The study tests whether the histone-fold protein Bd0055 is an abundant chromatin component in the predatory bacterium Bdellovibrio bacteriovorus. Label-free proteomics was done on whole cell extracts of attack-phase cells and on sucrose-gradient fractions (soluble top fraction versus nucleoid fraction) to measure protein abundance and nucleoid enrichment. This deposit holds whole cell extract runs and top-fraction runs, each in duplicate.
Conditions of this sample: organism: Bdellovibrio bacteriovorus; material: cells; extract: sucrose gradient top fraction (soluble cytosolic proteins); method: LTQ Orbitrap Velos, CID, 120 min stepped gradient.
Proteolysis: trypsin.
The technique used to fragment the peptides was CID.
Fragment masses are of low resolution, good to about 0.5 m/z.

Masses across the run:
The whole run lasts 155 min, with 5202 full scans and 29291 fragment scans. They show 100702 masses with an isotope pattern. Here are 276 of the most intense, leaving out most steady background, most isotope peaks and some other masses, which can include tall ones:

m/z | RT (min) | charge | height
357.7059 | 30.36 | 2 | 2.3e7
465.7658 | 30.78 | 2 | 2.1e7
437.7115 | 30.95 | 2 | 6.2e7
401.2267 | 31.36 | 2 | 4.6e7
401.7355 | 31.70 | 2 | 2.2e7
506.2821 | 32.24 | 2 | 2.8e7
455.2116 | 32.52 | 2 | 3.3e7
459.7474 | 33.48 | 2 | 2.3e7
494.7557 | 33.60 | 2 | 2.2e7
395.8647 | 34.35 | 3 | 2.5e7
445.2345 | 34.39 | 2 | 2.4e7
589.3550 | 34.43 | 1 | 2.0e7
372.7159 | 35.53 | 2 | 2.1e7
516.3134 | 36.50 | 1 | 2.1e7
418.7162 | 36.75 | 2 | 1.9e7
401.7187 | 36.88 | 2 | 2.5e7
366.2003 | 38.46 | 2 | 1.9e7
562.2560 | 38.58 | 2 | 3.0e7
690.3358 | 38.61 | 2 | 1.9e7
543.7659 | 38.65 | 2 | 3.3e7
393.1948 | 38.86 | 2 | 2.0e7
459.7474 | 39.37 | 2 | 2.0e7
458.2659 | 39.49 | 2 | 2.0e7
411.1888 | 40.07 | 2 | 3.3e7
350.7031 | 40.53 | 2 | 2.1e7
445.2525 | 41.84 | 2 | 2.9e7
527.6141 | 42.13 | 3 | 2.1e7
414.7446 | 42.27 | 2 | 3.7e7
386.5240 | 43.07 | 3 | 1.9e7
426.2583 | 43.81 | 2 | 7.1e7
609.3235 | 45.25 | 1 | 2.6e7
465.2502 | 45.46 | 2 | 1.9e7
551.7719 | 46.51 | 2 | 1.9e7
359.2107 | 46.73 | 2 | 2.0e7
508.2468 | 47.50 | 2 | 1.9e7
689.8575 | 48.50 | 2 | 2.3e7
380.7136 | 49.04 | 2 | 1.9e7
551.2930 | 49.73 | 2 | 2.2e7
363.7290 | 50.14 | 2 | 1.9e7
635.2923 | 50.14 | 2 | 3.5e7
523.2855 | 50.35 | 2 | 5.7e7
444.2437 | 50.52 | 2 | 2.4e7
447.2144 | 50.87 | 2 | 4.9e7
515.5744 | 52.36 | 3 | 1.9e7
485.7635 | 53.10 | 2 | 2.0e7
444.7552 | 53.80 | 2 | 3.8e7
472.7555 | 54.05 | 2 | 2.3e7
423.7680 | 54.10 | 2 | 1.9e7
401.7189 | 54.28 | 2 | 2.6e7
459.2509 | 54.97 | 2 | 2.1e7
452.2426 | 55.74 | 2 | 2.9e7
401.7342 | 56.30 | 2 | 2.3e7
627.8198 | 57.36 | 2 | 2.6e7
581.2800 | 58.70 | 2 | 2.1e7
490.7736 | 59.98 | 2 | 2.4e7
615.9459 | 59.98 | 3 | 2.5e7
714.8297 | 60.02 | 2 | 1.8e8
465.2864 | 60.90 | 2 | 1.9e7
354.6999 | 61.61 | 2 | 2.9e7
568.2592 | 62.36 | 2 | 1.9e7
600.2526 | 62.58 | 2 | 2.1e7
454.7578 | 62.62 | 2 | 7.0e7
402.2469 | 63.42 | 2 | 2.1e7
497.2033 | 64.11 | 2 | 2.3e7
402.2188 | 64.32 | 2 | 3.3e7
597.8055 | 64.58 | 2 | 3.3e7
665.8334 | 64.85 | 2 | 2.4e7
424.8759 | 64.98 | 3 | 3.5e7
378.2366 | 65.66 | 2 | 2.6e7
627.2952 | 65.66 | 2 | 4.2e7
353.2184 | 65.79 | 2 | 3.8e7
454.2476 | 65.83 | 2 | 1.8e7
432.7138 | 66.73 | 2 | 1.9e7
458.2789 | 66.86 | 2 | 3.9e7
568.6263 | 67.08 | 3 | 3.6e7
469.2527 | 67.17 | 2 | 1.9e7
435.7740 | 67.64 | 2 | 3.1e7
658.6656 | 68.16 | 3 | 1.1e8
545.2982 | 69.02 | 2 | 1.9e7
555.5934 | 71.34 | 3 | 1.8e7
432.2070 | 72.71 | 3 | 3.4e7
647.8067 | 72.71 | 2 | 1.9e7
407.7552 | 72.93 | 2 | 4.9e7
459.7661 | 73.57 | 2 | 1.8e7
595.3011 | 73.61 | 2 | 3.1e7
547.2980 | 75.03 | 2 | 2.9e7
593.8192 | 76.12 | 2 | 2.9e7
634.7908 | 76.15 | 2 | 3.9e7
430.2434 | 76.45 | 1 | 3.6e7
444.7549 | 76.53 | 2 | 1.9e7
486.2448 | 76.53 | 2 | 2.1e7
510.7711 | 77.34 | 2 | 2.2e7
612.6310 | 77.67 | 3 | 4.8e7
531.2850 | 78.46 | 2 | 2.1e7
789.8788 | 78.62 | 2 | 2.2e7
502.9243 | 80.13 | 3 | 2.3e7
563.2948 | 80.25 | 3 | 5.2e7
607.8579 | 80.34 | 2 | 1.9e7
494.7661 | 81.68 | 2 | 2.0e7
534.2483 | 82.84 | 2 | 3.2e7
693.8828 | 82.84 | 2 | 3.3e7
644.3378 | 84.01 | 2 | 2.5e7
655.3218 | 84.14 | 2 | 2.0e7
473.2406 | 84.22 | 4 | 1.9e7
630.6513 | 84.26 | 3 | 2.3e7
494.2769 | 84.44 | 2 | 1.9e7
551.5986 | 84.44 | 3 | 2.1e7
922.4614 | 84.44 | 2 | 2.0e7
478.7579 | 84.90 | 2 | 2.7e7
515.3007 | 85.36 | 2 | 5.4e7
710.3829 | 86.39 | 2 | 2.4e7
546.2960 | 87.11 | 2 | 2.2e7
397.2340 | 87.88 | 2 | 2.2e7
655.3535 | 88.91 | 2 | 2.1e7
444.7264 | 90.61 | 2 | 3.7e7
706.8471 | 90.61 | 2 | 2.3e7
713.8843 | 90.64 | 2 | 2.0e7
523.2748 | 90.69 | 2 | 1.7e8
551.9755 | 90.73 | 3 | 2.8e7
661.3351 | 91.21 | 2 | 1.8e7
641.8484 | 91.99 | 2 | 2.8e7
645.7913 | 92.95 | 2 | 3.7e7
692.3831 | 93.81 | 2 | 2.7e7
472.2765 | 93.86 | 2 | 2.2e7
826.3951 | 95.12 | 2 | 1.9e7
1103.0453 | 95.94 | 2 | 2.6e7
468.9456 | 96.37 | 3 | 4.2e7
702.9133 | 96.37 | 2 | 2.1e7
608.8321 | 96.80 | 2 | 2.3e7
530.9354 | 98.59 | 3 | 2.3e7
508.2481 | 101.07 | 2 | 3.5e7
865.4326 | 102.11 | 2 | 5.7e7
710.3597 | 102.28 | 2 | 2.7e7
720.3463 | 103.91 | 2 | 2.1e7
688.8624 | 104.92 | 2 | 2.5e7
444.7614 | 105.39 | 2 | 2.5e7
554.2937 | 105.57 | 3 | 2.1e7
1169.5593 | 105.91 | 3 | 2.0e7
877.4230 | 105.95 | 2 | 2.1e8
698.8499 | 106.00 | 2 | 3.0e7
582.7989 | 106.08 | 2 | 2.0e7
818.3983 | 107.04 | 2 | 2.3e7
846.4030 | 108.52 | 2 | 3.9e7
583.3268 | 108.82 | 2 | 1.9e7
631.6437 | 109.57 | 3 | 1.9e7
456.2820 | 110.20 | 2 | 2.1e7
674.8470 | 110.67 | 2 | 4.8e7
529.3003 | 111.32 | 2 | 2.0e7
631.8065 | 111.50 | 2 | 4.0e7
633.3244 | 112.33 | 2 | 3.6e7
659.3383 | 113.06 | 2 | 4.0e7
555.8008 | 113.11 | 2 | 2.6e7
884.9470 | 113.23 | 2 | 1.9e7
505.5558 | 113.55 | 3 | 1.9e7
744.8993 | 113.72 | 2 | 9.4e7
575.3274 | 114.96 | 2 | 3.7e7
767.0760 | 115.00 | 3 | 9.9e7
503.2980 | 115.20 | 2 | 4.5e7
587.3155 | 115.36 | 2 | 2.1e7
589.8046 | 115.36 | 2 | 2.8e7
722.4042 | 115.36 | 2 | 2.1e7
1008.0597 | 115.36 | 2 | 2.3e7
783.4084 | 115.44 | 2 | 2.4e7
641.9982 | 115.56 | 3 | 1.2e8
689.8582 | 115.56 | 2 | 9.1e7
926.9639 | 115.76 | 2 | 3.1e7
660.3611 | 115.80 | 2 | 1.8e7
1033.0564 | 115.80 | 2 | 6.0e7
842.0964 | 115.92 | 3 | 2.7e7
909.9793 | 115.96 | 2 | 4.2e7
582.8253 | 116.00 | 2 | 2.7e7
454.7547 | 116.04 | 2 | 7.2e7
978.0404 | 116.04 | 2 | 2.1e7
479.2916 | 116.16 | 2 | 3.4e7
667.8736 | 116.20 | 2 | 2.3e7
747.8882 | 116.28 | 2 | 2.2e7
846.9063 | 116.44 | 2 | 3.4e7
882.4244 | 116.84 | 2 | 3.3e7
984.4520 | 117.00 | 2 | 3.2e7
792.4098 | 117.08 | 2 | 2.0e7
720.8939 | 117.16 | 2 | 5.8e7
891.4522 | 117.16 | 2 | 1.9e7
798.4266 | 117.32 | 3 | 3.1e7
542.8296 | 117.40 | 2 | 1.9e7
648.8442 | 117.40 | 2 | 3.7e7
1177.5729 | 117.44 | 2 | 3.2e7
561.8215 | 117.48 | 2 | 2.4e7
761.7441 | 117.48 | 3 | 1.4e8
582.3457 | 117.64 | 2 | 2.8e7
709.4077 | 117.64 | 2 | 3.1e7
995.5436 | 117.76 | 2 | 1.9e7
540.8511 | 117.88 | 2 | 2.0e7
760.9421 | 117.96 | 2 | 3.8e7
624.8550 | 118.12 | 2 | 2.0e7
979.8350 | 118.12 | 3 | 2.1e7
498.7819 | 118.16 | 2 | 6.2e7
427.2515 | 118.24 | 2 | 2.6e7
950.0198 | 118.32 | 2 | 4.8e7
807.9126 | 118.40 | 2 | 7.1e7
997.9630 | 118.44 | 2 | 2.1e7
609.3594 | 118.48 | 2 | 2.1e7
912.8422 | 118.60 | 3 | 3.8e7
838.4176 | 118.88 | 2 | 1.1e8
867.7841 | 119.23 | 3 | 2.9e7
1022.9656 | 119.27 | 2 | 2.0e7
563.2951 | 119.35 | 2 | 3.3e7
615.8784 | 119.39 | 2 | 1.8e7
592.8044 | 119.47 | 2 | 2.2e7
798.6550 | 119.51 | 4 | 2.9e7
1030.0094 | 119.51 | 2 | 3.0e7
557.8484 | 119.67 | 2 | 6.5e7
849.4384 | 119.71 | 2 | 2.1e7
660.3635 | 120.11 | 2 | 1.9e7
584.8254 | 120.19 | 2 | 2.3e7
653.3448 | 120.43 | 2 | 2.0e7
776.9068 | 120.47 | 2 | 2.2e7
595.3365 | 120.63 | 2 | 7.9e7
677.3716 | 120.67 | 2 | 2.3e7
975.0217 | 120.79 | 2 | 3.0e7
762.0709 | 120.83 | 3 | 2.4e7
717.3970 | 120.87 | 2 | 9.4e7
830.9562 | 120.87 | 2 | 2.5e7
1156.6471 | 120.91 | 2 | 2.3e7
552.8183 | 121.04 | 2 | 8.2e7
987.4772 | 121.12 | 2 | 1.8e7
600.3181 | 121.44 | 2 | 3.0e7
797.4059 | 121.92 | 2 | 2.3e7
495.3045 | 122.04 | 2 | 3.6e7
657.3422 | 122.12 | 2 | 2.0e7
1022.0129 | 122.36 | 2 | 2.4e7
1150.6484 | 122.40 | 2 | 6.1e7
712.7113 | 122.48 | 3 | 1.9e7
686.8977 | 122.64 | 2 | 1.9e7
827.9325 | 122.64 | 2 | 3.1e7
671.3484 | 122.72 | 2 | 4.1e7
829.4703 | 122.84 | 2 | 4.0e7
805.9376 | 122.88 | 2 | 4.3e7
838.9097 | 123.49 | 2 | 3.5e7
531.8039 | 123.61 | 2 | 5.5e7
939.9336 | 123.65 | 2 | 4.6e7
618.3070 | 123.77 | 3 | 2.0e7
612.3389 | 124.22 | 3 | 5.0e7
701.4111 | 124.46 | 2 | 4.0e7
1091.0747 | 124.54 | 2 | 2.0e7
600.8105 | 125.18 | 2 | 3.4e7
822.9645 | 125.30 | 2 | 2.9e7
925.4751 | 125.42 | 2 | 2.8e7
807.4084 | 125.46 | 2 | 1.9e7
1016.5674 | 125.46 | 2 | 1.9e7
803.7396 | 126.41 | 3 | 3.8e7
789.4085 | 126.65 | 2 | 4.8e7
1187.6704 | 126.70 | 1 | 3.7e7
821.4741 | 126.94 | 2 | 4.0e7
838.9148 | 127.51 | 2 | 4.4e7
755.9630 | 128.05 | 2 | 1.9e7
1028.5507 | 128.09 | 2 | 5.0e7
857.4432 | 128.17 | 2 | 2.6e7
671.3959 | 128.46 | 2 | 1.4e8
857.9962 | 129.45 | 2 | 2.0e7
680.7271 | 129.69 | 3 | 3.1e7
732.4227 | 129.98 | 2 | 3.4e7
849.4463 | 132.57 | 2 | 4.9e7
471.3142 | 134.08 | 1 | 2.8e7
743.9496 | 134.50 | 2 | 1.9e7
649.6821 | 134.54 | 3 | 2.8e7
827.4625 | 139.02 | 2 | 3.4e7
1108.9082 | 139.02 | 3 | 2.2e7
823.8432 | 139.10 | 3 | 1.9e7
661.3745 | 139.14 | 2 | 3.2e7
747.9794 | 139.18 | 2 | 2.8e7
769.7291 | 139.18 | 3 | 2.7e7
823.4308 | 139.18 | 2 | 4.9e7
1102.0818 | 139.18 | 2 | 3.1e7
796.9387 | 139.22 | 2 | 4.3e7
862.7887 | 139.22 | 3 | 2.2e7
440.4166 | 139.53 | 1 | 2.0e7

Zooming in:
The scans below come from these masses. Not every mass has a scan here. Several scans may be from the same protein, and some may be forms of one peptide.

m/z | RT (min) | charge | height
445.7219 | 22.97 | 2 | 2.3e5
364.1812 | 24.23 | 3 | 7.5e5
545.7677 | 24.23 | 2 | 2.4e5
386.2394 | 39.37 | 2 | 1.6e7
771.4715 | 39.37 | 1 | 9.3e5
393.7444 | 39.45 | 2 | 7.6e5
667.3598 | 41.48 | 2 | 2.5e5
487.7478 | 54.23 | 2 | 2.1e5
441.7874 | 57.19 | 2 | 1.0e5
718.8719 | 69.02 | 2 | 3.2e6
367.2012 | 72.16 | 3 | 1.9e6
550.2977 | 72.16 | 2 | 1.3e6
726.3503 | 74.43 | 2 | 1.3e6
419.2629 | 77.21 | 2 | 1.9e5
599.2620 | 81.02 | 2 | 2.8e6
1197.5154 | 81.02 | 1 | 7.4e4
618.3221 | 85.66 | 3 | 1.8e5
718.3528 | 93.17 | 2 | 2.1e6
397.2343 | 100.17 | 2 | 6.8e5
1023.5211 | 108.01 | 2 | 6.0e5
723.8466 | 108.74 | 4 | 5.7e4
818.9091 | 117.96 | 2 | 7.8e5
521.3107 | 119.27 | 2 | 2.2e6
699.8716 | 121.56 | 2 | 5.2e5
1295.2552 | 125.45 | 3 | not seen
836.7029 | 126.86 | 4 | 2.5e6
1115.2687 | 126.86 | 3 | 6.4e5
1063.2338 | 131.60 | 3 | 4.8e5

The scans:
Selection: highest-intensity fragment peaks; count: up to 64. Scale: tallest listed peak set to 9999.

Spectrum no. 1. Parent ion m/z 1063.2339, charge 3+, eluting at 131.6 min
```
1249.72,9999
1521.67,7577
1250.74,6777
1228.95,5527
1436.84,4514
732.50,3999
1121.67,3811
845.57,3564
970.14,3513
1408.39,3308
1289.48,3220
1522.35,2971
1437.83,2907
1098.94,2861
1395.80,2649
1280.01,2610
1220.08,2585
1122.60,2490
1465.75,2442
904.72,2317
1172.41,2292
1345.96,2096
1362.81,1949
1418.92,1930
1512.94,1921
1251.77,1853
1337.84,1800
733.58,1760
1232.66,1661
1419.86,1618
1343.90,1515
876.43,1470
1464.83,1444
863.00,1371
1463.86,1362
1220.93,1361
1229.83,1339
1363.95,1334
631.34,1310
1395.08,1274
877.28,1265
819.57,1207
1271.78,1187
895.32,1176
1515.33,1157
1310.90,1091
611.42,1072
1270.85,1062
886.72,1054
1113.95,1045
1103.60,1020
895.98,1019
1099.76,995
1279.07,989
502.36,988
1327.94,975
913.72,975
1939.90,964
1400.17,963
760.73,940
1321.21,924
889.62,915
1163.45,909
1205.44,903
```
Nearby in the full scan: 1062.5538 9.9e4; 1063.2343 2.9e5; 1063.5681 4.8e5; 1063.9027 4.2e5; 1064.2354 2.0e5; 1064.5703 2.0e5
Best match: IDAVVISTQHSDSVSNATIKEFITEELIK - 0.99
Source protein: a variant or close relative of S-adenosylmethionine synthase (metK, Q6MPK2)
Fragment assignments: y4 (502.36) | b6 (611.42) | y5 (631.34) | y6 (732.50) | y6 iso1 (733.58) | y7 (845.57) | b17^2 (863.00) | b18-H2O^2 (904.72) | b18^2 (913.72) | b19^2 (970.14) | b21^2 (1098.94) | y9-H2O (1103.60) | y9 (1121.67) | y9 iso1 (1122.60) | b22^2 (1172.41) | b23^2 (1228.95) | y10 (1249.72) | y10 iso1 (1250.74) | b24^2 (1279.07) | y23^2 (1289.48) | b25^2 (1343.90) | y24^2 (1345.96) | y11 (1362.81) | y11 iso1 (1363.95) | b26^2 (1408.39) | y12 (1463.86) | b27^2 (1464.83) | b28^2 (1521.67)

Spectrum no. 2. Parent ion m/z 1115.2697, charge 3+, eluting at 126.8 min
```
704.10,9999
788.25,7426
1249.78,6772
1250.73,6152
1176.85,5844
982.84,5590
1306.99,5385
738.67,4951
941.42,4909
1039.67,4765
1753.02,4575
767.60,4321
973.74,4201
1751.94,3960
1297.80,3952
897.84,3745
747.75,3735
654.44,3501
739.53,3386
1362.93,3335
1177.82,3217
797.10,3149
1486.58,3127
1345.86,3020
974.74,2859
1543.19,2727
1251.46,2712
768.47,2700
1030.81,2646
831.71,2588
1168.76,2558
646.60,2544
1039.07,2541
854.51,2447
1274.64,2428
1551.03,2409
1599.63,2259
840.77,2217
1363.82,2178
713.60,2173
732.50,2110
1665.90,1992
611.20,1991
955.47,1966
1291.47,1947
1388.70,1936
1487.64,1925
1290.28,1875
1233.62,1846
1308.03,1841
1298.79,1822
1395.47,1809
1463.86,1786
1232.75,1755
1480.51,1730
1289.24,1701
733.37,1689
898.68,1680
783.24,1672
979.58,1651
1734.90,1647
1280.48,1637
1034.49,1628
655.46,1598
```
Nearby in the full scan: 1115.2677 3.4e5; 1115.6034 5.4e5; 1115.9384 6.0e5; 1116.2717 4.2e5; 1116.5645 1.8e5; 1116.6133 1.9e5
Relative to scan 1, the neutral mass is about 156.11 Da heavier. Shared peaks include that scan's y6, y10, y11, y12, y23^2 and y24^2. Moved by the same mass, divided by the ion's charge: that scan's b6 to 767.60 (b7 here), b17^2 to 941.42 (b18^2 here), b21^2 to 1176.85 (b22^2 here), b23^2 to 1306.99 (b24^2 here), b26^2 to 1486.58 (b27^2 here).
Best match: RIDAVVISTQHSDSVSNATIKEFITEELIK - 0.90
Source protein: a variant or close relative of S-adenosylmethionine synthase (metK, Q6MPK2)
Fragment assignments: b11^2 (611.20) | b6 (654.44) | b6 iso1 (655.46) | y6 (732.50) | b7 (767.60) | b7 iso1 (768.47) | b8 (854.51) | y24^3 (897.84) | b18^2 (941.42) | b9 (955.47) | b20-H2O^2 (1039.07) | b22^2 (1176.85) | y10-NH3 (1232.75) | y10 (1249.78) | y10 iso1 (1250.73) | y23^2 (1289.24) | b24-H2O^2 (1297.80) | b24^2 (1306.99) | y24^2 (1345.86) | y11 (1362.93) | y11 iso1 (1363.82) | y25^2 (1395.47) | y12 (1463.86) | y27^2 (1480.51) | b27^2 (1486.58) | b28^2 (1543.19) | b29^2 (1599.63)

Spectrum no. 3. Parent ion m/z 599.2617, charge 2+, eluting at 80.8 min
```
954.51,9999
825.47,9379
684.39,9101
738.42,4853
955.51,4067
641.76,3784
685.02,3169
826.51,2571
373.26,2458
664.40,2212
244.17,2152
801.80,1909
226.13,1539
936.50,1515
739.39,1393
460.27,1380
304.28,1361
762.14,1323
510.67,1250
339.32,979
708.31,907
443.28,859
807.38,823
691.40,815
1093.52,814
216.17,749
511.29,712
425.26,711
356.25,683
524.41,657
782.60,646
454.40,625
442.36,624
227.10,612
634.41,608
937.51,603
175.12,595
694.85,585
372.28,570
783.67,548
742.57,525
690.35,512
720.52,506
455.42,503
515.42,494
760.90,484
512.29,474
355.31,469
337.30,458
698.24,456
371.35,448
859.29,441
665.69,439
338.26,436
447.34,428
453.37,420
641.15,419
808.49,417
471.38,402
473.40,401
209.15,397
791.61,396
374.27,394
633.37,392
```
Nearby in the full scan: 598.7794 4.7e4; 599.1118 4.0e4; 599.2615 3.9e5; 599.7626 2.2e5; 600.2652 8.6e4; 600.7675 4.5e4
Best match: NEESFTWER - 0.99
Source protein: S-adenosylmethionine synthase (metK, Q6MPK2)
Fragment assignments: y1 (175.12) | a2 (216.17) | b2-H2O (226.13) | b2 (244.17) | y2 (304.28) | b3-H2O (355.31) | b3-NH3 (356.25) | b3 (373.26) | b3 iso1 (374.27) | b4-H2O (442.36) | b4-NH3 (443.28) | b4 (460.27) | b6-H2O (690.35) | b6-NH3 (691.40) | b6 (708.31) | y5-H2O (720.52) | y5 (738.42) | y5 iso1 (739.39) | y6-H2O (807.38) | y6 (825.47) | y6 iso1 (826.51) | y7-H2O (936.50) | y7 (954.51) | y7 iso1 (955.51)

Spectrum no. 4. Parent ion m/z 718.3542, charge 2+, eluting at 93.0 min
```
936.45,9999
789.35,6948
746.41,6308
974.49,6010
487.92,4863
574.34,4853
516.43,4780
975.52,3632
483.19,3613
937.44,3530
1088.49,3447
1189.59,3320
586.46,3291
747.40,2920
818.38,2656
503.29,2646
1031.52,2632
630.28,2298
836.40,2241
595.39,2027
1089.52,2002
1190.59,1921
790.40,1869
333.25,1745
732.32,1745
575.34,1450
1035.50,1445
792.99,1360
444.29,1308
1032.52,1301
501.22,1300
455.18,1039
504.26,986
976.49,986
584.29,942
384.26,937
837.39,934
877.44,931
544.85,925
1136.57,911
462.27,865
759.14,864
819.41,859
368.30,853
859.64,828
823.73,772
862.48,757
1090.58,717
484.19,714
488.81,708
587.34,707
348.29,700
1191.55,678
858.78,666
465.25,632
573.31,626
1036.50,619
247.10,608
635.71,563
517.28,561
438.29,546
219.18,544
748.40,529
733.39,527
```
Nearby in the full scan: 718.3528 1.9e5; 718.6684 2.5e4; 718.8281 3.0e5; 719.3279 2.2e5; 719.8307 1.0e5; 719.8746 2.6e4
Best match: FVTGGPMGDAGLTGR - 0.99
Source protein: S-adenosylmethionine synthase (metK, Q6MPK2)
Fragment assignments: a2 (219.18) | b2 (247.10) | y3 (333.25) | b3 (348.29) | b5-H2O (444.29) | b5 (462.27) | y10^2 (487.92) | y5 (503.29) | y5 iso1 (504.26) | y11^2 (516.43) | y12^2 (544.85) | y6 (574.34) | y6 iso1 (575.34) | y13-H2O^2 (586.46) | y13^2 (595.39) | y8 (746.41) | b8 (747.40) | b8 iso1 (748.40) | b9 (862.48) | y9 (877.44) | y10 (974.49) | y10 iso1 (975.52) | y11 (1031.52) | y11 iso1 (1032.52) | y12 (1088.49) | y12 iso1 (1089.52) | y13 (1189.59) | y13 iso1 (1190.59)

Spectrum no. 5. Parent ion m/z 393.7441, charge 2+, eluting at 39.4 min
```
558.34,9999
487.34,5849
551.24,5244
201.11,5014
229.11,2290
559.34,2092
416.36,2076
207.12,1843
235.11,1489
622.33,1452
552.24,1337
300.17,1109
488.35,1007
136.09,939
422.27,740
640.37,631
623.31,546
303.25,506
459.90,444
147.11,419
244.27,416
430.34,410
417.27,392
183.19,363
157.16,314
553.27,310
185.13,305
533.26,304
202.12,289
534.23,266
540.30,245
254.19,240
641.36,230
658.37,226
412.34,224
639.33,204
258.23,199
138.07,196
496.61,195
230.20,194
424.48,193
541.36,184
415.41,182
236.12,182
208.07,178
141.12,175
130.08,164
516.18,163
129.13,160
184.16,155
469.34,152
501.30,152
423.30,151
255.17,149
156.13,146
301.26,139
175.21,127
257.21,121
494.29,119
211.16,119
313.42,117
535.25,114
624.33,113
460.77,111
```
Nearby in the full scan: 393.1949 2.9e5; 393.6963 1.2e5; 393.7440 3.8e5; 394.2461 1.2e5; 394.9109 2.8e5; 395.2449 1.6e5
Best match: DLAALRK - 0.60; or DLAAIRK - 0.25
Mass alone cannot separate the I and L versions.
Source protein: S-adenosylmethionine synthase (metK, Q6MPK2)
Fragment assignments (best match): y1 (147.11) | a2 (201.11) | b2 (229.11) | y4^2 (244.27) | b3 (300.17) | y2 (303.25) | y3 (416.36) | y3 iso1 (417.27) | y4 (487.34) | y4 iso1 (488.35) | y5 (558.34) | y5 iso1 (559.34) | b6-H2O (622.33) | b6 (640.37) | b6 iso1 (641.36)

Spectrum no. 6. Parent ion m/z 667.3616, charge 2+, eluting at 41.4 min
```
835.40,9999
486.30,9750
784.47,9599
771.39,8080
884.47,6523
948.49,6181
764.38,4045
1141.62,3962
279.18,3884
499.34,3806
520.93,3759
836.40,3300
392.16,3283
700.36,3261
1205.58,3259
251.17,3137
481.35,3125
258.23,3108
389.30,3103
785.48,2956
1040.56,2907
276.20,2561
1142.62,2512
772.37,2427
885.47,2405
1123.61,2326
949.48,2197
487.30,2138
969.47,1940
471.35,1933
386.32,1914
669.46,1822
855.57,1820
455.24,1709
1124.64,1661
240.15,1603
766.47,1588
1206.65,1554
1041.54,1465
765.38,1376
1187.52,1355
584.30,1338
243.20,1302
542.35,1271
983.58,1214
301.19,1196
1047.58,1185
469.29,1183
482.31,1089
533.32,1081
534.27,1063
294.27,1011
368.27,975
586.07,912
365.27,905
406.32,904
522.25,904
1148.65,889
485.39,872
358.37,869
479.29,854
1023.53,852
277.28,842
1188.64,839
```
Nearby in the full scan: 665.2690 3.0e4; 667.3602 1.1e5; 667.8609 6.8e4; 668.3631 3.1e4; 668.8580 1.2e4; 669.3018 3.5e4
Best match: KGTVIAVDANAM[Oxidation]K - 0.99
Source protein: Large ribosomal subunit protein uL24 (rplX, Q6MPB7)
Fragment assignments: y2-H2O (276.20) | y2 (294.27) | y3 (365.27) | b4-H2O (368.27) | b4 (386.32) | a5 (471.35) | y4 (479.29) | b5-H2O (481.35) | b10^2 (485.39) | b5 (499.34) | b11^2 (520.93) | a6 (542.35) | b7 (669.46) | y7 (764.38) | y7 iso1 (765.38) | b8-H2O (766.47) | b8 (784.47) | b8 iso1 (785.48) | y8 (835.40) | y8 iso1 (836.40) | b9 (855.57) | y9 (948.49) | y9 iso1 (949.48) | b10 (969.47) | b11-NH3 (1023.53) | b11 (1040.56) | b11 iso1 (1041.54) | y10 (1047.58) | y11 (1148.65) | y12 (1205.58) | y12 iso1 (1206.65)

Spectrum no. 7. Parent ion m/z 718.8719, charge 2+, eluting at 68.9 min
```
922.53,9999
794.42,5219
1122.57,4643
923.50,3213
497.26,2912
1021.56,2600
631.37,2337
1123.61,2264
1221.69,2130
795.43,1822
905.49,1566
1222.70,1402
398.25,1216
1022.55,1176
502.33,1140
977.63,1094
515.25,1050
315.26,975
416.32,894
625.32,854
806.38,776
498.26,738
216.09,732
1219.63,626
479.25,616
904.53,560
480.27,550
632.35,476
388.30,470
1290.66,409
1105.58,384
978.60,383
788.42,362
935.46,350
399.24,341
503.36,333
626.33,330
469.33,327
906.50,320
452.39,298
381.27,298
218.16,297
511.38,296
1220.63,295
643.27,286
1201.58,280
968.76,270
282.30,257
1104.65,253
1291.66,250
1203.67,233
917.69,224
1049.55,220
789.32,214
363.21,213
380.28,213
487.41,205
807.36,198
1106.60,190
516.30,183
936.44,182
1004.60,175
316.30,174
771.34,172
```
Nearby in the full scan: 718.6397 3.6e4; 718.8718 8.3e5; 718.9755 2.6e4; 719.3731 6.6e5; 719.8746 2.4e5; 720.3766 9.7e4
Best match: SQVTVQYENGIAK - 0.99
Source protein: S-adenosylmethionine synthase (metK, Q6MPK2)
Fragment assignments: b2 (216.09) | y2 (218.16) | b3 (315.26) | b4-H2O (398.25) | b4 (416.32) | a5 (487.41) | b5-H2O (497.26) | y5 (502.33) | y5 iso1 (503.36) | y9^2 (511.38) | b5 (515.25) | b5 iso1 (516.30) | b6-H2O (625.32) | y6 (631.37) | y6 iso1 (632.35) | b6 (643.27) | b7-H2O (788.42) | y7 (794.42) | y7 iso1 (795.43) | b7 (806.38) | b7 iso1 (807.36) | y8-H2O (904.53) | y8-NH3 (905.49) | y8-NH3 iso1 (906.50) | y8 (922.53) | y8 iso1 (923.50) | b8 (935.46) | b8 iso1 (936.44) | y9-NH3 (1004.60) | y9 (1021.56) | y9 iso1 (1022.55) | b9 (1049.55) | y10-H2O (1104.65) | y10-NH3 (1105.58) | y10 (1122.57) | y10 iso1 (1123.61) | b11-H2O (1201.58) | y11-H2O (1203.67) | b11 (1219.63) | b11 iso1 (1220.63) | y11 (1221.69) | y11 iso1 (1222.70) | b12 (1290.66) | b12 iso1 (1291.66)

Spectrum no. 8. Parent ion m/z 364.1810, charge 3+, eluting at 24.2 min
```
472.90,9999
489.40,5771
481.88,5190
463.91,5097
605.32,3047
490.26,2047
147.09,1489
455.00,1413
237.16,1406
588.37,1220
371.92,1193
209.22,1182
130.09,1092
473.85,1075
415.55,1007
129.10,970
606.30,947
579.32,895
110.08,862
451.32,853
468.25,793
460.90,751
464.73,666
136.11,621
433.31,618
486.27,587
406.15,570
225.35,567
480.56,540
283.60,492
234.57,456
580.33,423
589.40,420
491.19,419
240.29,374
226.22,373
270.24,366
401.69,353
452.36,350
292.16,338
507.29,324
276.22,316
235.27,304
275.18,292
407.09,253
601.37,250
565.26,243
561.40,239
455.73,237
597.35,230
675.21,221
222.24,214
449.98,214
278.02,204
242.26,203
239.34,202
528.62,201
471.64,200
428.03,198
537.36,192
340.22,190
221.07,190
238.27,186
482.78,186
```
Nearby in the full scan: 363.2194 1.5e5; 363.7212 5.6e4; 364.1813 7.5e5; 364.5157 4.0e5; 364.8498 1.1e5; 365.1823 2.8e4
Best match: RIGYDHSDK - 0.98
Source protein: S-adenosylmethionine synthase (metK, Q6MPK2)
Fragment assignments: immonium H (110.08) | a1 or y1-H2O (129.10) | y1-NH3 (130.09) | immonium Y (136.11) | y1 (147.09) | b2 (270.24) | b6^2 (371.92) | b7^2 (415.55) | b8-H2O^2 (463.91) | b8^2 (472.90) | y4 (486.27) | y5 (601.37) | b5 (605.32) | b5 iso1 (606.30)

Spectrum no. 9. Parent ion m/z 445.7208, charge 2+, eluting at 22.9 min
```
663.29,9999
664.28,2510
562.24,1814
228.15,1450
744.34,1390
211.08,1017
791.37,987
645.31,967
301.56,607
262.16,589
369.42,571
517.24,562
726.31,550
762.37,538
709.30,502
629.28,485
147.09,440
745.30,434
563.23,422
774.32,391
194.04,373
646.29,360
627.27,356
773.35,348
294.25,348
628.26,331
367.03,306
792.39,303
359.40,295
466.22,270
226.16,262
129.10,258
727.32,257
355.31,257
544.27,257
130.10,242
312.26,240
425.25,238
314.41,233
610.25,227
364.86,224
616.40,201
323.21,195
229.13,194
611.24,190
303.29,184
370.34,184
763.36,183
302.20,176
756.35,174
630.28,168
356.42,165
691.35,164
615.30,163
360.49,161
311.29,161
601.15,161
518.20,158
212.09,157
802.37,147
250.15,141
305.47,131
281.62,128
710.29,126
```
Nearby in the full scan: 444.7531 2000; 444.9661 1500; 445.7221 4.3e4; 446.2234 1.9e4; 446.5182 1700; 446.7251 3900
Best match: VQTHYDK - 0.99
Source protein: Large ribosomal subunit protein uL24 (rplX, Q6MPB7)
Fragment assignments: y1-H2O (129.10) | y1 (147.09) | b2-NH3 (211.08) | b2 (228.15) | y2 (262.16) | b3-NH3 (312.26) | y3 (425.25) | b4 (466.22) | y4-H2O (544.27) | y4 (562.24) | y4 iso1 (563.23) | b5 (629.28) | b5 iso1 (630.28) | y5-H2O (645.31) | y5 (663.29) | y5 iso1 (664.28) | b6-H2O (726.31) | b6 (744.34) | b6 iso1 (745.30) | y6-H2O (773.35) | y6-NH3 (774.32) | y6 (791.37) | y6 iso1 (792.39)

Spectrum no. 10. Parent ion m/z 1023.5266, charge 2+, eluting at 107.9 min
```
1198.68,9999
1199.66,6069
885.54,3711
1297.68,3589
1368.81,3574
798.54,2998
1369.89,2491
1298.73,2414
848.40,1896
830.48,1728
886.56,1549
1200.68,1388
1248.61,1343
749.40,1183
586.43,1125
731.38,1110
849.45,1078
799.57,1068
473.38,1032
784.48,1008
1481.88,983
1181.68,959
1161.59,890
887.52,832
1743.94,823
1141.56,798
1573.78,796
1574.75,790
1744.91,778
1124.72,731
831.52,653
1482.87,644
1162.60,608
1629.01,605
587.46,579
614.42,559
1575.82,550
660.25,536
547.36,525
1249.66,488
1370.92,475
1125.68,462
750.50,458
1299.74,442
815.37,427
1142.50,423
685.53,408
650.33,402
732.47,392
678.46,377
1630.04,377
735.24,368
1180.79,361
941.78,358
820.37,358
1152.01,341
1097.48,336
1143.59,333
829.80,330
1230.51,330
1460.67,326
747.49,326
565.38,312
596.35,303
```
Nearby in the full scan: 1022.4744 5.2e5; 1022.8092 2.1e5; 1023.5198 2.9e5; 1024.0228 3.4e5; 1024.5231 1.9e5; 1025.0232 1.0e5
Best match: TC[Carbamidomethyl]GVM[Oxidation]IAVGQQSPDIAVGVK - 0.90
Source protein: S-adenosylmethionine synthase (metK, Q6MPK2)
Fragment assignments: y5 (473.38) | b5-H2O (547.36) | b5 (565.38) | y6 (586.43) | y6 iso1 (587.46) | a6 (650.33) | b6-H2O (660.25) | b6 (678.46) | b7-H2O (731.38) | b7-H2O iso1 (732.47) | b7 (749.40) | b7 iso1 (750.50) | y8 (798.54) | y8 iso1 (799.57) | a8 (820.37) | b8-H2O (830.48) | b8-H2O iso1 (831.52) | b8 (848.40) | b8 iso1 (849.45) | y9 (885.54) | y9 iso1 (886.56) | y11-NH3 (1124.72) | y11-NH3 iso1 (1125.68) | y11 (1141.56) | y11 iso1 (1142.50) | b11 (1161.59) | b11 iso1 (1162.60) | y12-H2O (1180.79) | y12-NH3 (1181.68) | y12 (1198.68) | y12 iso1 (1199.66) | b12-H2O (1230.51) | b12 (1248.61) | b12 iso1 (1249.66) | y13 (1297.68) | y13 iso1 (1298.73) | y14 (1368.81) | y14 iso1 (1369.89) | b14 (1460.67) | y15 (1481.88) | y15 iso1 (1482.87) | b15 (1573.78) | b15 iso1 (1574.75) | y16 (1629.01) | y16 iso1 (1630.04) | b17 (1743.94) | b17 iso1 (1744.91)

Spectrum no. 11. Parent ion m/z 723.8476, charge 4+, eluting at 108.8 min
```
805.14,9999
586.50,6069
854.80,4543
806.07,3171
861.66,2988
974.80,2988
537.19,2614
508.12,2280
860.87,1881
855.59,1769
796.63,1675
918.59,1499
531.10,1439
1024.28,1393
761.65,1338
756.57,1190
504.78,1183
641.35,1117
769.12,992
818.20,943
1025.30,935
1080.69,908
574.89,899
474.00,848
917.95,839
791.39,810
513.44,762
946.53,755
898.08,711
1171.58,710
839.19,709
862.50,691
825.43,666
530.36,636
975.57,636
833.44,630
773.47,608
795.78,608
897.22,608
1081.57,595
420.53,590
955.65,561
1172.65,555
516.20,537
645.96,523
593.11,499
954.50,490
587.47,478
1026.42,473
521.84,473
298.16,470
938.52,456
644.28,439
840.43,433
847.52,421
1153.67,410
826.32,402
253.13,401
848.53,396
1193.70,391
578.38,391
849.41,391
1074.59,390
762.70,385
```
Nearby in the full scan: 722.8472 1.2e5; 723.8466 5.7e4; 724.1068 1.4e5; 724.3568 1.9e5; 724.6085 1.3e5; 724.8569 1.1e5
Best match: unidentified

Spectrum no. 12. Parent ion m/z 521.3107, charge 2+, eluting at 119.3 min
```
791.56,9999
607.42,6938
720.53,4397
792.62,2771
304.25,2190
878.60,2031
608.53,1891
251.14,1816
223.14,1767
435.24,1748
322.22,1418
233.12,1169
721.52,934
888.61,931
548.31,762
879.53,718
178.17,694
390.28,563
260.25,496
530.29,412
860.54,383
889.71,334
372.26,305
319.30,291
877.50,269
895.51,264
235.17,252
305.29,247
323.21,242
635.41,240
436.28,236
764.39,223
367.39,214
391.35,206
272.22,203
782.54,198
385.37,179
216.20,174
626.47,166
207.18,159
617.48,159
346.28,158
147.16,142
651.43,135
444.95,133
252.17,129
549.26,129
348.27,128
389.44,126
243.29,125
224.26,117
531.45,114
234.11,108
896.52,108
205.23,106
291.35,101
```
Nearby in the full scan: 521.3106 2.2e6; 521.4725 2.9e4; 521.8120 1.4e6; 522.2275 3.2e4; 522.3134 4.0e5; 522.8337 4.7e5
Best match: none found

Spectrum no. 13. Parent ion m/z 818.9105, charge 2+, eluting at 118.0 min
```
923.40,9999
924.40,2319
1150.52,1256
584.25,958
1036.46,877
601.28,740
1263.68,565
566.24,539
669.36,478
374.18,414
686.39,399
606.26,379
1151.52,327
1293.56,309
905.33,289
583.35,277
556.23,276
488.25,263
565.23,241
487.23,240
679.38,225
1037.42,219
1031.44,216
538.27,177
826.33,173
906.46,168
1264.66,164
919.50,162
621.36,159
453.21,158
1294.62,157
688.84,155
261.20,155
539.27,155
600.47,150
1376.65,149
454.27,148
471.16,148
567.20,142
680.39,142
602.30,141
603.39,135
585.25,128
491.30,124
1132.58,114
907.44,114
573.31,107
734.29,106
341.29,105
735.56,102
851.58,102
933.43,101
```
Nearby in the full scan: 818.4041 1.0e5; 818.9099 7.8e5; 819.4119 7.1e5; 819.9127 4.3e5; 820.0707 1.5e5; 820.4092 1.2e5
Best match: not identified

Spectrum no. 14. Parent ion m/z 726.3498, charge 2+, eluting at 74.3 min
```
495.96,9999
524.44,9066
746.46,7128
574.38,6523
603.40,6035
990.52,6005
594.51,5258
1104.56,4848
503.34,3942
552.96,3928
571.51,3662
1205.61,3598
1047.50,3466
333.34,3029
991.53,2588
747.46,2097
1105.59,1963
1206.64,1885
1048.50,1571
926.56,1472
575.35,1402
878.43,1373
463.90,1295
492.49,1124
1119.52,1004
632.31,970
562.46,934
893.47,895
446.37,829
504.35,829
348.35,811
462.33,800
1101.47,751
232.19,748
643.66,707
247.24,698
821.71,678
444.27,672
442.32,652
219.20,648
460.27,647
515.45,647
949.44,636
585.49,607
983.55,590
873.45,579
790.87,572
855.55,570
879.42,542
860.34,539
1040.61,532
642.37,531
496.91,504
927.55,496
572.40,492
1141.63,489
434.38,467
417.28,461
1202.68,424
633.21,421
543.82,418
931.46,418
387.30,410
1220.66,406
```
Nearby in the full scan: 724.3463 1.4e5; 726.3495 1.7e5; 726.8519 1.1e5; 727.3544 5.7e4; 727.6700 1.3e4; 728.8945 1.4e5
Relative to scan 4, this peptide measures about 15.99 Da heavier. Shared peaks include scan 4's b2, b3, b5, y3, y5, y6 and y8. Shifted by that mass, divided by the ion's charge: that scan's b9 to 878.43, y9 to 893.47, y10 to 990.52, y10^2 to 495.96, y11 to 1047.50.
Best match: FVTGGPM[Oxidation]GDAGLTGR - 0.99
Source protein: S-adenosylmethionine synthase (metK, Q6MPK2)
Fragment assignments: a2 (219.20) | y2 (232.19) | b2 (247.24) | y3 (333.34) | b3 (348.35) | b4-H2O (387.30) | a5 (434.38) | b5-H2O (444.27) | y4 (446.37) | b5 (462.33) | y10^2 (495.96) | y5 (503.34) | y5 iso1 (504.35) | y11^2 (524.44) | y12-H2O^2 (543.82) | y12^2 (552.96) | y6 (574.38) | y6 iso1 (575.35) | y13^2 (603.40) | y8 (746.46) | y8 iso1 (747.46) | b9-H2O (860.34) | b9 (878.43) | b9 iso1 (879.42) | y9 (893.47) | b10-H2O (931.46) | b10 (949.44) | y10 (990.52) | y10 iso1 (991.53) | y11 (1047.50) | y11 iso1 (1048.50) | b12-H2O (1101.47) | y12 (1104.56) | y12 iso1 (1105.59) | b12 (1119.52) | b13-H2O (1202.68) | y13 (1205.61) | y13 iso1 (1206.64) | b13 (1220.66)

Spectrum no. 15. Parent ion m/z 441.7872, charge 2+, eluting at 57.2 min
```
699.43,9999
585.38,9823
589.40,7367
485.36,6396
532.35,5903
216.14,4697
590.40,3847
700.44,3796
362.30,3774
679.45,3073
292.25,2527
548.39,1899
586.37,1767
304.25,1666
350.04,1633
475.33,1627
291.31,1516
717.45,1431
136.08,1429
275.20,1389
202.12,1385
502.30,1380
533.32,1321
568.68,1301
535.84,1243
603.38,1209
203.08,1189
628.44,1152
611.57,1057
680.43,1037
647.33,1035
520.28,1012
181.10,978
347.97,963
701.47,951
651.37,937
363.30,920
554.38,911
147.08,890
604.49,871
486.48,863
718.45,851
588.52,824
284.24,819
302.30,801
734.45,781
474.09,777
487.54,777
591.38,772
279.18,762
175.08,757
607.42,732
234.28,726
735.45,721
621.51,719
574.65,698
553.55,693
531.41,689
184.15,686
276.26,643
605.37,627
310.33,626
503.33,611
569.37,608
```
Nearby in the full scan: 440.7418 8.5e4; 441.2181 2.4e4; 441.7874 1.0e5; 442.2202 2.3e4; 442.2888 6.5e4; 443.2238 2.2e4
Best match: no confident match

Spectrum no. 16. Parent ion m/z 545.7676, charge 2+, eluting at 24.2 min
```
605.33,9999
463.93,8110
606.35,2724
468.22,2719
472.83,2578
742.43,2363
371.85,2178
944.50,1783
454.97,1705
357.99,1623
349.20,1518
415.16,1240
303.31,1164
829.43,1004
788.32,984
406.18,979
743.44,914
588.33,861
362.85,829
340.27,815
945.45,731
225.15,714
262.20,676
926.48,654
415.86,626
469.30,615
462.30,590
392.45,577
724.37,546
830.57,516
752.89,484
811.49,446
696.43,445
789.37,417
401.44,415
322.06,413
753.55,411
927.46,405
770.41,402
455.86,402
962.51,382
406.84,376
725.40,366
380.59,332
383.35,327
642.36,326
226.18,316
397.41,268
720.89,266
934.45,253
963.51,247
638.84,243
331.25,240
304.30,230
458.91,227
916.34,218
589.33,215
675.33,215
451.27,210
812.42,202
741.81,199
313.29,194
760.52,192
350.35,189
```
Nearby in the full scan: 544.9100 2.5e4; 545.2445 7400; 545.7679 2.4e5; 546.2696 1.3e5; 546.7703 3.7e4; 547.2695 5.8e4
The same neutral mass as scan 8, in a different charge state and at about the same time. The peaks in common include scan 8's b5, b6^2 and b8^2.
Best match: RIGYDHSDK - 0.98
Source protein: S-adenosylmethionine synthase (metK, Q6MPK2)
Fragment assignments: y2 (262.20) | b5^2 (303.31) | y3-H2O (331.25) | y3 (349.20) | y3 iso1 (350.35) | b6^2 (371.85) | a4 (462.30) | b8-H2O^2 (463.93) | b8^2 (472.83) | b5-NH3 (588.33) | b5-NH3 iso1 (589.33) | b5 (605.33) | b5 iso1 (606.35) | b6-H2O (724.37) | b6 (742.43) | b6 iso1 (743.44) | b7-H2O (811.49) | b7 (829.43) | b7 iso1 (830.57) | b8-H2O (926.48) | y8 (934.45) | b8 (944.50) | b8 iso1 (945.45)

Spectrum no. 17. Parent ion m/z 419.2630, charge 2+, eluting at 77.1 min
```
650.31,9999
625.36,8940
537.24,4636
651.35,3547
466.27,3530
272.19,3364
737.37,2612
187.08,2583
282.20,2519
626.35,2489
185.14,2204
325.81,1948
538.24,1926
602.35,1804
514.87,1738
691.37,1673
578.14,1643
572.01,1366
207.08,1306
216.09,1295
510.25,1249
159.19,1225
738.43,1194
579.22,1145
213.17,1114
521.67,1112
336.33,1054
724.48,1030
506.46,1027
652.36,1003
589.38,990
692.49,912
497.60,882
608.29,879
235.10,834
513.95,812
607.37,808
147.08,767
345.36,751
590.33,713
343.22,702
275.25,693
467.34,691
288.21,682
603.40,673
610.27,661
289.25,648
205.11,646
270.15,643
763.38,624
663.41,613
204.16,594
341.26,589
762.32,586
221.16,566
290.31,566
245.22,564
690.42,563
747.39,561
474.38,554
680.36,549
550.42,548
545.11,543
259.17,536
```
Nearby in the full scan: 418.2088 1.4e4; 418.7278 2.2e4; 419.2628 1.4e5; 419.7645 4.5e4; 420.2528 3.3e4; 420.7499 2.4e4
Best match: VIDHLIK - 0.60
Source protein: Relaxosome protein TraY (traY, P06627, Escherichia coli), if the peptide is right
Fragment assignments: y1 (147.08) | a2 (185.14) | b2 (213.17) | y4 (510.25) | y5-H2O (607.37) | y5-NH3 (608.29) | y5 (625.36) | y5 iso1 (626.35) | a6 (663.41) | b6 (691.37) | b6 iso1 (692.49) | y6 (738.43)

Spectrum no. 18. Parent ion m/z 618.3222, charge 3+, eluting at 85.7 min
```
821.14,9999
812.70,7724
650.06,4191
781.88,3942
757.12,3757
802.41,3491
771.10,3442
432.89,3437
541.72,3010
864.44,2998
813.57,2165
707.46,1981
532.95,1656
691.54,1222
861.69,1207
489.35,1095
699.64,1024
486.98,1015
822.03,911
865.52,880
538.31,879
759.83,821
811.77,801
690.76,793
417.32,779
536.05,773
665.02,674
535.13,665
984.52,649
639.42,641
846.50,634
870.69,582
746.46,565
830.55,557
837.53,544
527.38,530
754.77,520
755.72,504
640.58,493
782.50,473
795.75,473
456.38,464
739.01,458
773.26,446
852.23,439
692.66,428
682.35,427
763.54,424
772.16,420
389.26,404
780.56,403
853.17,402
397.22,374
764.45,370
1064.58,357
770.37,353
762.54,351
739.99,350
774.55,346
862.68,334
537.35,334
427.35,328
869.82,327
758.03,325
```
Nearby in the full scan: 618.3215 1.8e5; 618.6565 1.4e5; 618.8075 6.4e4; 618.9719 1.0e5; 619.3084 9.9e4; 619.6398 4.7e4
Best match: LVQDVAYSLPQTPHER - 0.99
Source protein: Ribosomal RNA small subunit methyltransferase G 2 (rsmG2, Q6MMJ3)
Fragment assignments: y7^2 (432.89) | b4 (456.38) | y8^2 (489.35) | y9^2 (532.95) | b5-H2O (537.35) | y4 (538.31) | y5 (639.42) | y11^2 (650.06) | y12^2 (699.64) | y13^2 (757.12) | y14^2 (821.14) | y15-H2O^2 (861.69) | y7 (864.44) | y7 iso1 (865.52) | y9 (1064.58)

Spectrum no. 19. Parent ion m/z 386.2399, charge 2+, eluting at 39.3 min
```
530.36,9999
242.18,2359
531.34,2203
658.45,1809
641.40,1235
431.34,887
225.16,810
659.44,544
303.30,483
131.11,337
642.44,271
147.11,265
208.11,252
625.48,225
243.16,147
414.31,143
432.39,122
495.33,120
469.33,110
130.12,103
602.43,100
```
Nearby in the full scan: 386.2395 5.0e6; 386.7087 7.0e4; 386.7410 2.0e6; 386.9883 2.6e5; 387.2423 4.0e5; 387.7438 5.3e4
Best match: IQVQGVK - 0.99
Source protein: Large ribosomal subunit protein uL24 (rplX, Q6MPB7)
Fragment assignments: y1 (147.11) | b2-NH3 (225.16) | b2 (242.18) | y3 (303.30) | y4 (431.34) | y4 iso1 (432.39) | b4 (469.33) | y5 (530.36) | y5 iso1 (531.34) | b6 (625.48) | y6-NH3 (641.40) | y6-NH3 iso1 (642.44) | y6 (658.45) | y6 iso1 (659.44)

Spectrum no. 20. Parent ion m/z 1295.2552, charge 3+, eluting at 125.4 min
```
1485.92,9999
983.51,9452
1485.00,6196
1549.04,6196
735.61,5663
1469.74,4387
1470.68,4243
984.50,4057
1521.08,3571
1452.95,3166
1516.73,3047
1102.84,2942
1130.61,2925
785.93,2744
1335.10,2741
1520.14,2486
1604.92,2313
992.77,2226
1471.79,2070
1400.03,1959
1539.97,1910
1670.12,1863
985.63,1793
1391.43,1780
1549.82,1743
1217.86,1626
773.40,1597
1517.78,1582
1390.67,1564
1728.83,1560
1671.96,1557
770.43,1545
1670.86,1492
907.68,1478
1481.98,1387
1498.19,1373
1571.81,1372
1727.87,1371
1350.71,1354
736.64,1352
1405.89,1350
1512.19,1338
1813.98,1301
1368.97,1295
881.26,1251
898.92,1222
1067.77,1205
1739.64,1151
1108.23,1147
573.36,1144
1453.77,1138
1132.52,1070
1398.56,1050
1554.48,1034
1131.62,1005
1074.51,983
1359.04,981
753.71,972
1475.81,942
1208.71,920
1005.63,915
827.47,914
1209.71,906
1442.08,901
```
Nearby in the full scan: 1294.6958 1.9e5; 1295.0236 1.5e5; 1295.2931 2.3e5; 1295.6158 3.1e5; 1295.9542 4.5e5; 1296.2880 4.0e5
Best match: ETLSDNQGAGDQGLM[Oxidation]FGYAVNETPELM[Oxidation]PLSIAMSHK - 0.90
Source protein: S-adenosylmethionine synthase (metK, Q6MPK2)
Fragment assignments: y5 (573.36) | y20^3 or y13^2 (735.61) | y7 (773.40) | y14^2 (785.93) | y16^2 (907.68) | y9 (983.51) | y9 iso1 (984.50) | y18^2 (992.77) | y19^2 (1074.51) | y20^2 (1102.84) | y10 (1130.61) | y10 iso1 (1131.62) | y24^2 (1335.10) | y25^2 (1398.56) | b27-H2O^2 (1442.08) | y13 (1469.74) | y13 iso1 (1470.68) | y27-H2O^2 (1475.81) | y27^2 (1485.00) | y28^2 (1520.14) | y29^2 (1549.04) | y31^2 (1670.12) | y16 (1813.98)

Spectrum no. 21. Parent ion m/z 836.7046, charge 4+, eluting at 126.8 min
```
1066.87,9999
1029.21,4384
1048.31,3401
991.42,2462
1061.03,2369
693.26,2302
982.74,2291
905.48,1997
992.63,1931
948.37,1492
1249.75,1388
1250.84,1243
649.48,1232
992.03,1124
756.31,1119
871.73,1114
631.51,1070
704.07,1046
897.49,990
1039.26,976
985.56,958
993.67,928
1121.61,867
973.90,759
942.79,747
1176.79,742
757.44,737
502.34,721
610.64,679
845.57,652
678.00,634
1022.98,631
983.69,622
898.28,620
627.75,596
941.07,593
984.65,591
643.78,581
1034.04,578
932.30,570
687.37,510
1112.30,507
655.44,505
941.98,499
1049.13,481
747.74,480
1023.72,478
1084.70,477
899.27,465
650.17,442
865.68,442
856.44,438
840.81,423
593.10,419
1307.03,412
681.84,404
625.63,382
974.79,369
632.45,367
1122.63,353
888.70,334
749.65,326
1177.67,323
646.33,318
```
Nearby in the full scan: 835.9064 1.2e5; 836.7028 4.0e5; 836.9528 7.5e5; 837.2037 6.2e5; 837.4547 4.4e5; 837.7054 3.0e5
The same neutral mass as scan 2, in a different charge state and at about the same time. The peaks in common include scan 2's b18^2, b22^2 and y10.
Best match: RIDAVVISTQHSDSVSNATIKEFITEELIK - 0.90
Source protein: a variant or close relative of S-adenosylmethionine synthase (metK, Q6MPK2)
Fragment assignments: y4 (502.34) | y5 (631.51) | y5 iso1 (632.45) | y7 (845.57) | b24^3 (871.73) | b17^2 or b25^3 (905.48) | b18^2 (941.07) | b26^3 (948.37) | b19-H2O^2 (982.74) | b19^2 or b27^3 (991.42) | b28^3 (1029.21) | b20-H2O^2 (1039.26) | b20^2 (1048.31) | b29^3 (1066.87) | b21^2 (1112.30) | y9 (1121.61) | y9 iso1 (1122.63) | b22^2 (1176.79) | y10 (1249.75) | y10 iso1 (1250.84)

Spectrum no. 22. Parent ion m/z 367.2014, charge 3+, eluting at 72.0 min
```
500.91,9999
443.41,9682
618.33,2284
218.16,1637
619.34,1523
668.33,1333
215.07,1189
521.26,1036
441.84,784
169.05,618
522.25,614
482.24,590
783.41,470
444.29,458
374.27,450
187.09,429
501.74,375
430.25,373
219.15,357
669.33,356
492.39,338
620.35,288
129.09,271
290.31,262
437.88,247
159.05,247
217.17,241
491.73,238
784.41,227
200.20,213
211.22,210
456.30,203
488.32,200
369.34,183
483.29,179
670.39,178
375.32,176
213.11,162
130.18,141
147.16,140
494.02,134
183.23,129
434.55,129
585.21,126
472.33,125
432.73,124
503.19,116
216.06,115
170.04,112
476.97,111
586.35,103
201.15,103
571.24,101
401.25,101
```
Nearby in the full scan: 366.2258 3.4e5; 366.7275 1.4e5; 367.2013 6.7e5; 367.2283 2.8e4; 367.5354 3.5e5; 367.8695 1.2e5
Best match: VDWLRPDAK - 0.99
Source protein: S-adenosylmethionine synthase (metK, Q6MPK2)
Fragment assignments: y1-H2O (129.09) | immonium W (159.05) | a2 (187.09) | y2-H2O (200.20) | b2 (215.07) | y2 (218.16) | y4 (430.25) | b7^2 (441.84) | y7^2 (443.41) | y8^2 (500.91)

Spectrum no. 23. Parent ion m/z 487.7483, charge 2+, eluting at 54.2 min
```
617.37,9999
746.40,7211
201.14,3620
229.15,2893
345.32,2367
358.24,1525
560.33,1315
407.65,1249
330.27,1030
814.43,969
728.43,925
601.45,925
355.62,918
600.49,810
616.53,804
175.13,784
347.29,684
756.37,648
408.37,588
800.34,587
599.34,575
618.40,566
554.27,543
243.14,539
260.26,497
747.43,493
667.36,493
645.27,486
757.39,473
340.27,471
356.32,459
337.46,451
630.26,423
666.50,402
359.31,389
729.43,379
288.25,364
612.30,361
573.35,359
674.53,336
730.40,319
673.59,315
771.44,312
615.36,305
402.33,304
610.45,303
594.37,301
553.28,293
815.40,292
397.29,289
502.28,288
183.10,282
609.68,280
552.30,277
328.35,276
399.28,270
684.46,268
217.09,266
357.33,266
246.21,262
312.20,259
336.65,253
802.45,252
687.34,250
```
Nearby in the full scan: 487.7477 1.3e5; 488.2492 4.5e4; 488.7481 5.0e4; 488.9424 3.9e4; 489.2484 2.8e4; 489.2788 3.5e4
Best match: DLEGSQGLR - 0.99
Source protein: PilZ domain-containing protein (Bd2059, Q6MLF2)
Fragment assignments: y1 (175.13) | a2 (201.14) | b2 (229.15) | y2 (288.25) | a3 (330.27) | b3-H2O (340.27) | y3 (345.32) | b3 (358.24) | b3 iso1 (359.31) | b4-H2O (397.29) | b5 (502.28) | y5 (560.33) | y6-H2O (599.34) | b6-H2O (612.30) | y6 (617.37) | y6 iso1 (618.40) | b6 (630.26) | b7 (687.34) | y7-H2O (728.43) | y7 (746.40) | y7 iso1 (747.43) | b8 (800.34)

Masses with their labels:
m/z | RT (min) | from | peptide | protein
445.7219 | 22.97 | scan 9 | VQTHYDK | rplX
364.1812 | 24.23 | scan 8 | RIGYDHSDK | metK
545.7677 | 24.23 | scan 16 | RIGYDHSDK | metK
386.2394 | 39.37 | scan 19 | IQVQGVK | rplX
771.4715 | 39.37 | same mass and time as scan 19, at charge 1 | IQVQGVK | rplX
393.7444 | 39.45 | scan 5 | DLAALRK (I or L uncertain) | metK
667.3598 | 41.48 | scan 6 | KGTVIAVDANAM[Oxidation]K | rplX
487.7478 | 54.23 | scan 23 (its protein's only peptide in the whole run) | DLEGSQGLR | PilZ domain-containing protein (Q6MLF2) (rests on one peptide)
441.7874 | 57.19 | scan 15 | unknown | -
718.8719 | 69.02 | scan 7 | SQVTVQYENGIAK | metK
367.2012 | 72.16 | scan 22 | VDWLRPDAK | metK
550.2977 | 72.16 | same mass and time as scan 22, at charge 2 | VDWLRPDAK | metK
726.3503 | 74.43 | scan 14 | FVTGGPM[Oxidation]GDAGLTGR | metK
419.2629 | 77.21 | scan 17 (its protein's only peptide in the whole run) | VIDHLIK (uncertain) | traY, if the peptide is right (rests on one peptide)
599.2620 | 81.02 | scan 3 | NEESFTWER | metK
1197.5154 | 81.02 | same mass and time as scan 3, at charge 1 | NEESFTWER | metK
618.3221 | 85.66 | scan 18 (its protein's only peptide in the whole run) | LVQDVAYSLPQTPHER | rsmG2 (rests on one peptide)
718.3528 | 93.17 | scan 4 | FVTGGPMGDAGLTGR | metK
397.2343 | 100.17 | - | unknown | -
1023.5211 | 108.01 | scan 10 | TC[Carbamidomethyl]GVM[Oxidation]IAVGQQSPDIAVGVK | metK
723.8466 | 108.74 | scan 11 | unknown | -
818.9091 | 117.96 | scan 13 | unknown | -
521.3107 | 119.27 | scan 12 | unknown | -
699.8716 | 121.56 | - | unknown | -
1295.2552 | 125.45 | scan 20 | ETLSDNQGAGDQGLM[Oxidation]FGYAVNETPELM[Oxidation]PLSIAMSHK | metK
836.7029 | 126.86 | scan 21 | RIDAVVISTQHSDSVSNATIKEFITEELIK | a variant or close relative of metK
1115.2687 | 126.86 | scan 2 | RIDAVVISTQHSDSVSNATIKEFITEELIK | a variant or close relative of metK
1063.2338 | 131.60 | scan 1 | IDAVVISTQHSDSVSNATIKEFITEELIK | a variant or close relative of metK

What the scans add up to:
- Scans 1, 2, 3, 4, 5, 7, 8, 10, 14, 16, 20, 21 and 22: 10 peptides of S-adenosylmethionine synthase (metK, Q6MPK2) or of its close relatives.
- Scans 6, 9 and 19: 3 peptides of Large ribosomal subunit protein uL24 (rplX, Q6MPB7). These scans cover residues 22-48 of its 86 residues.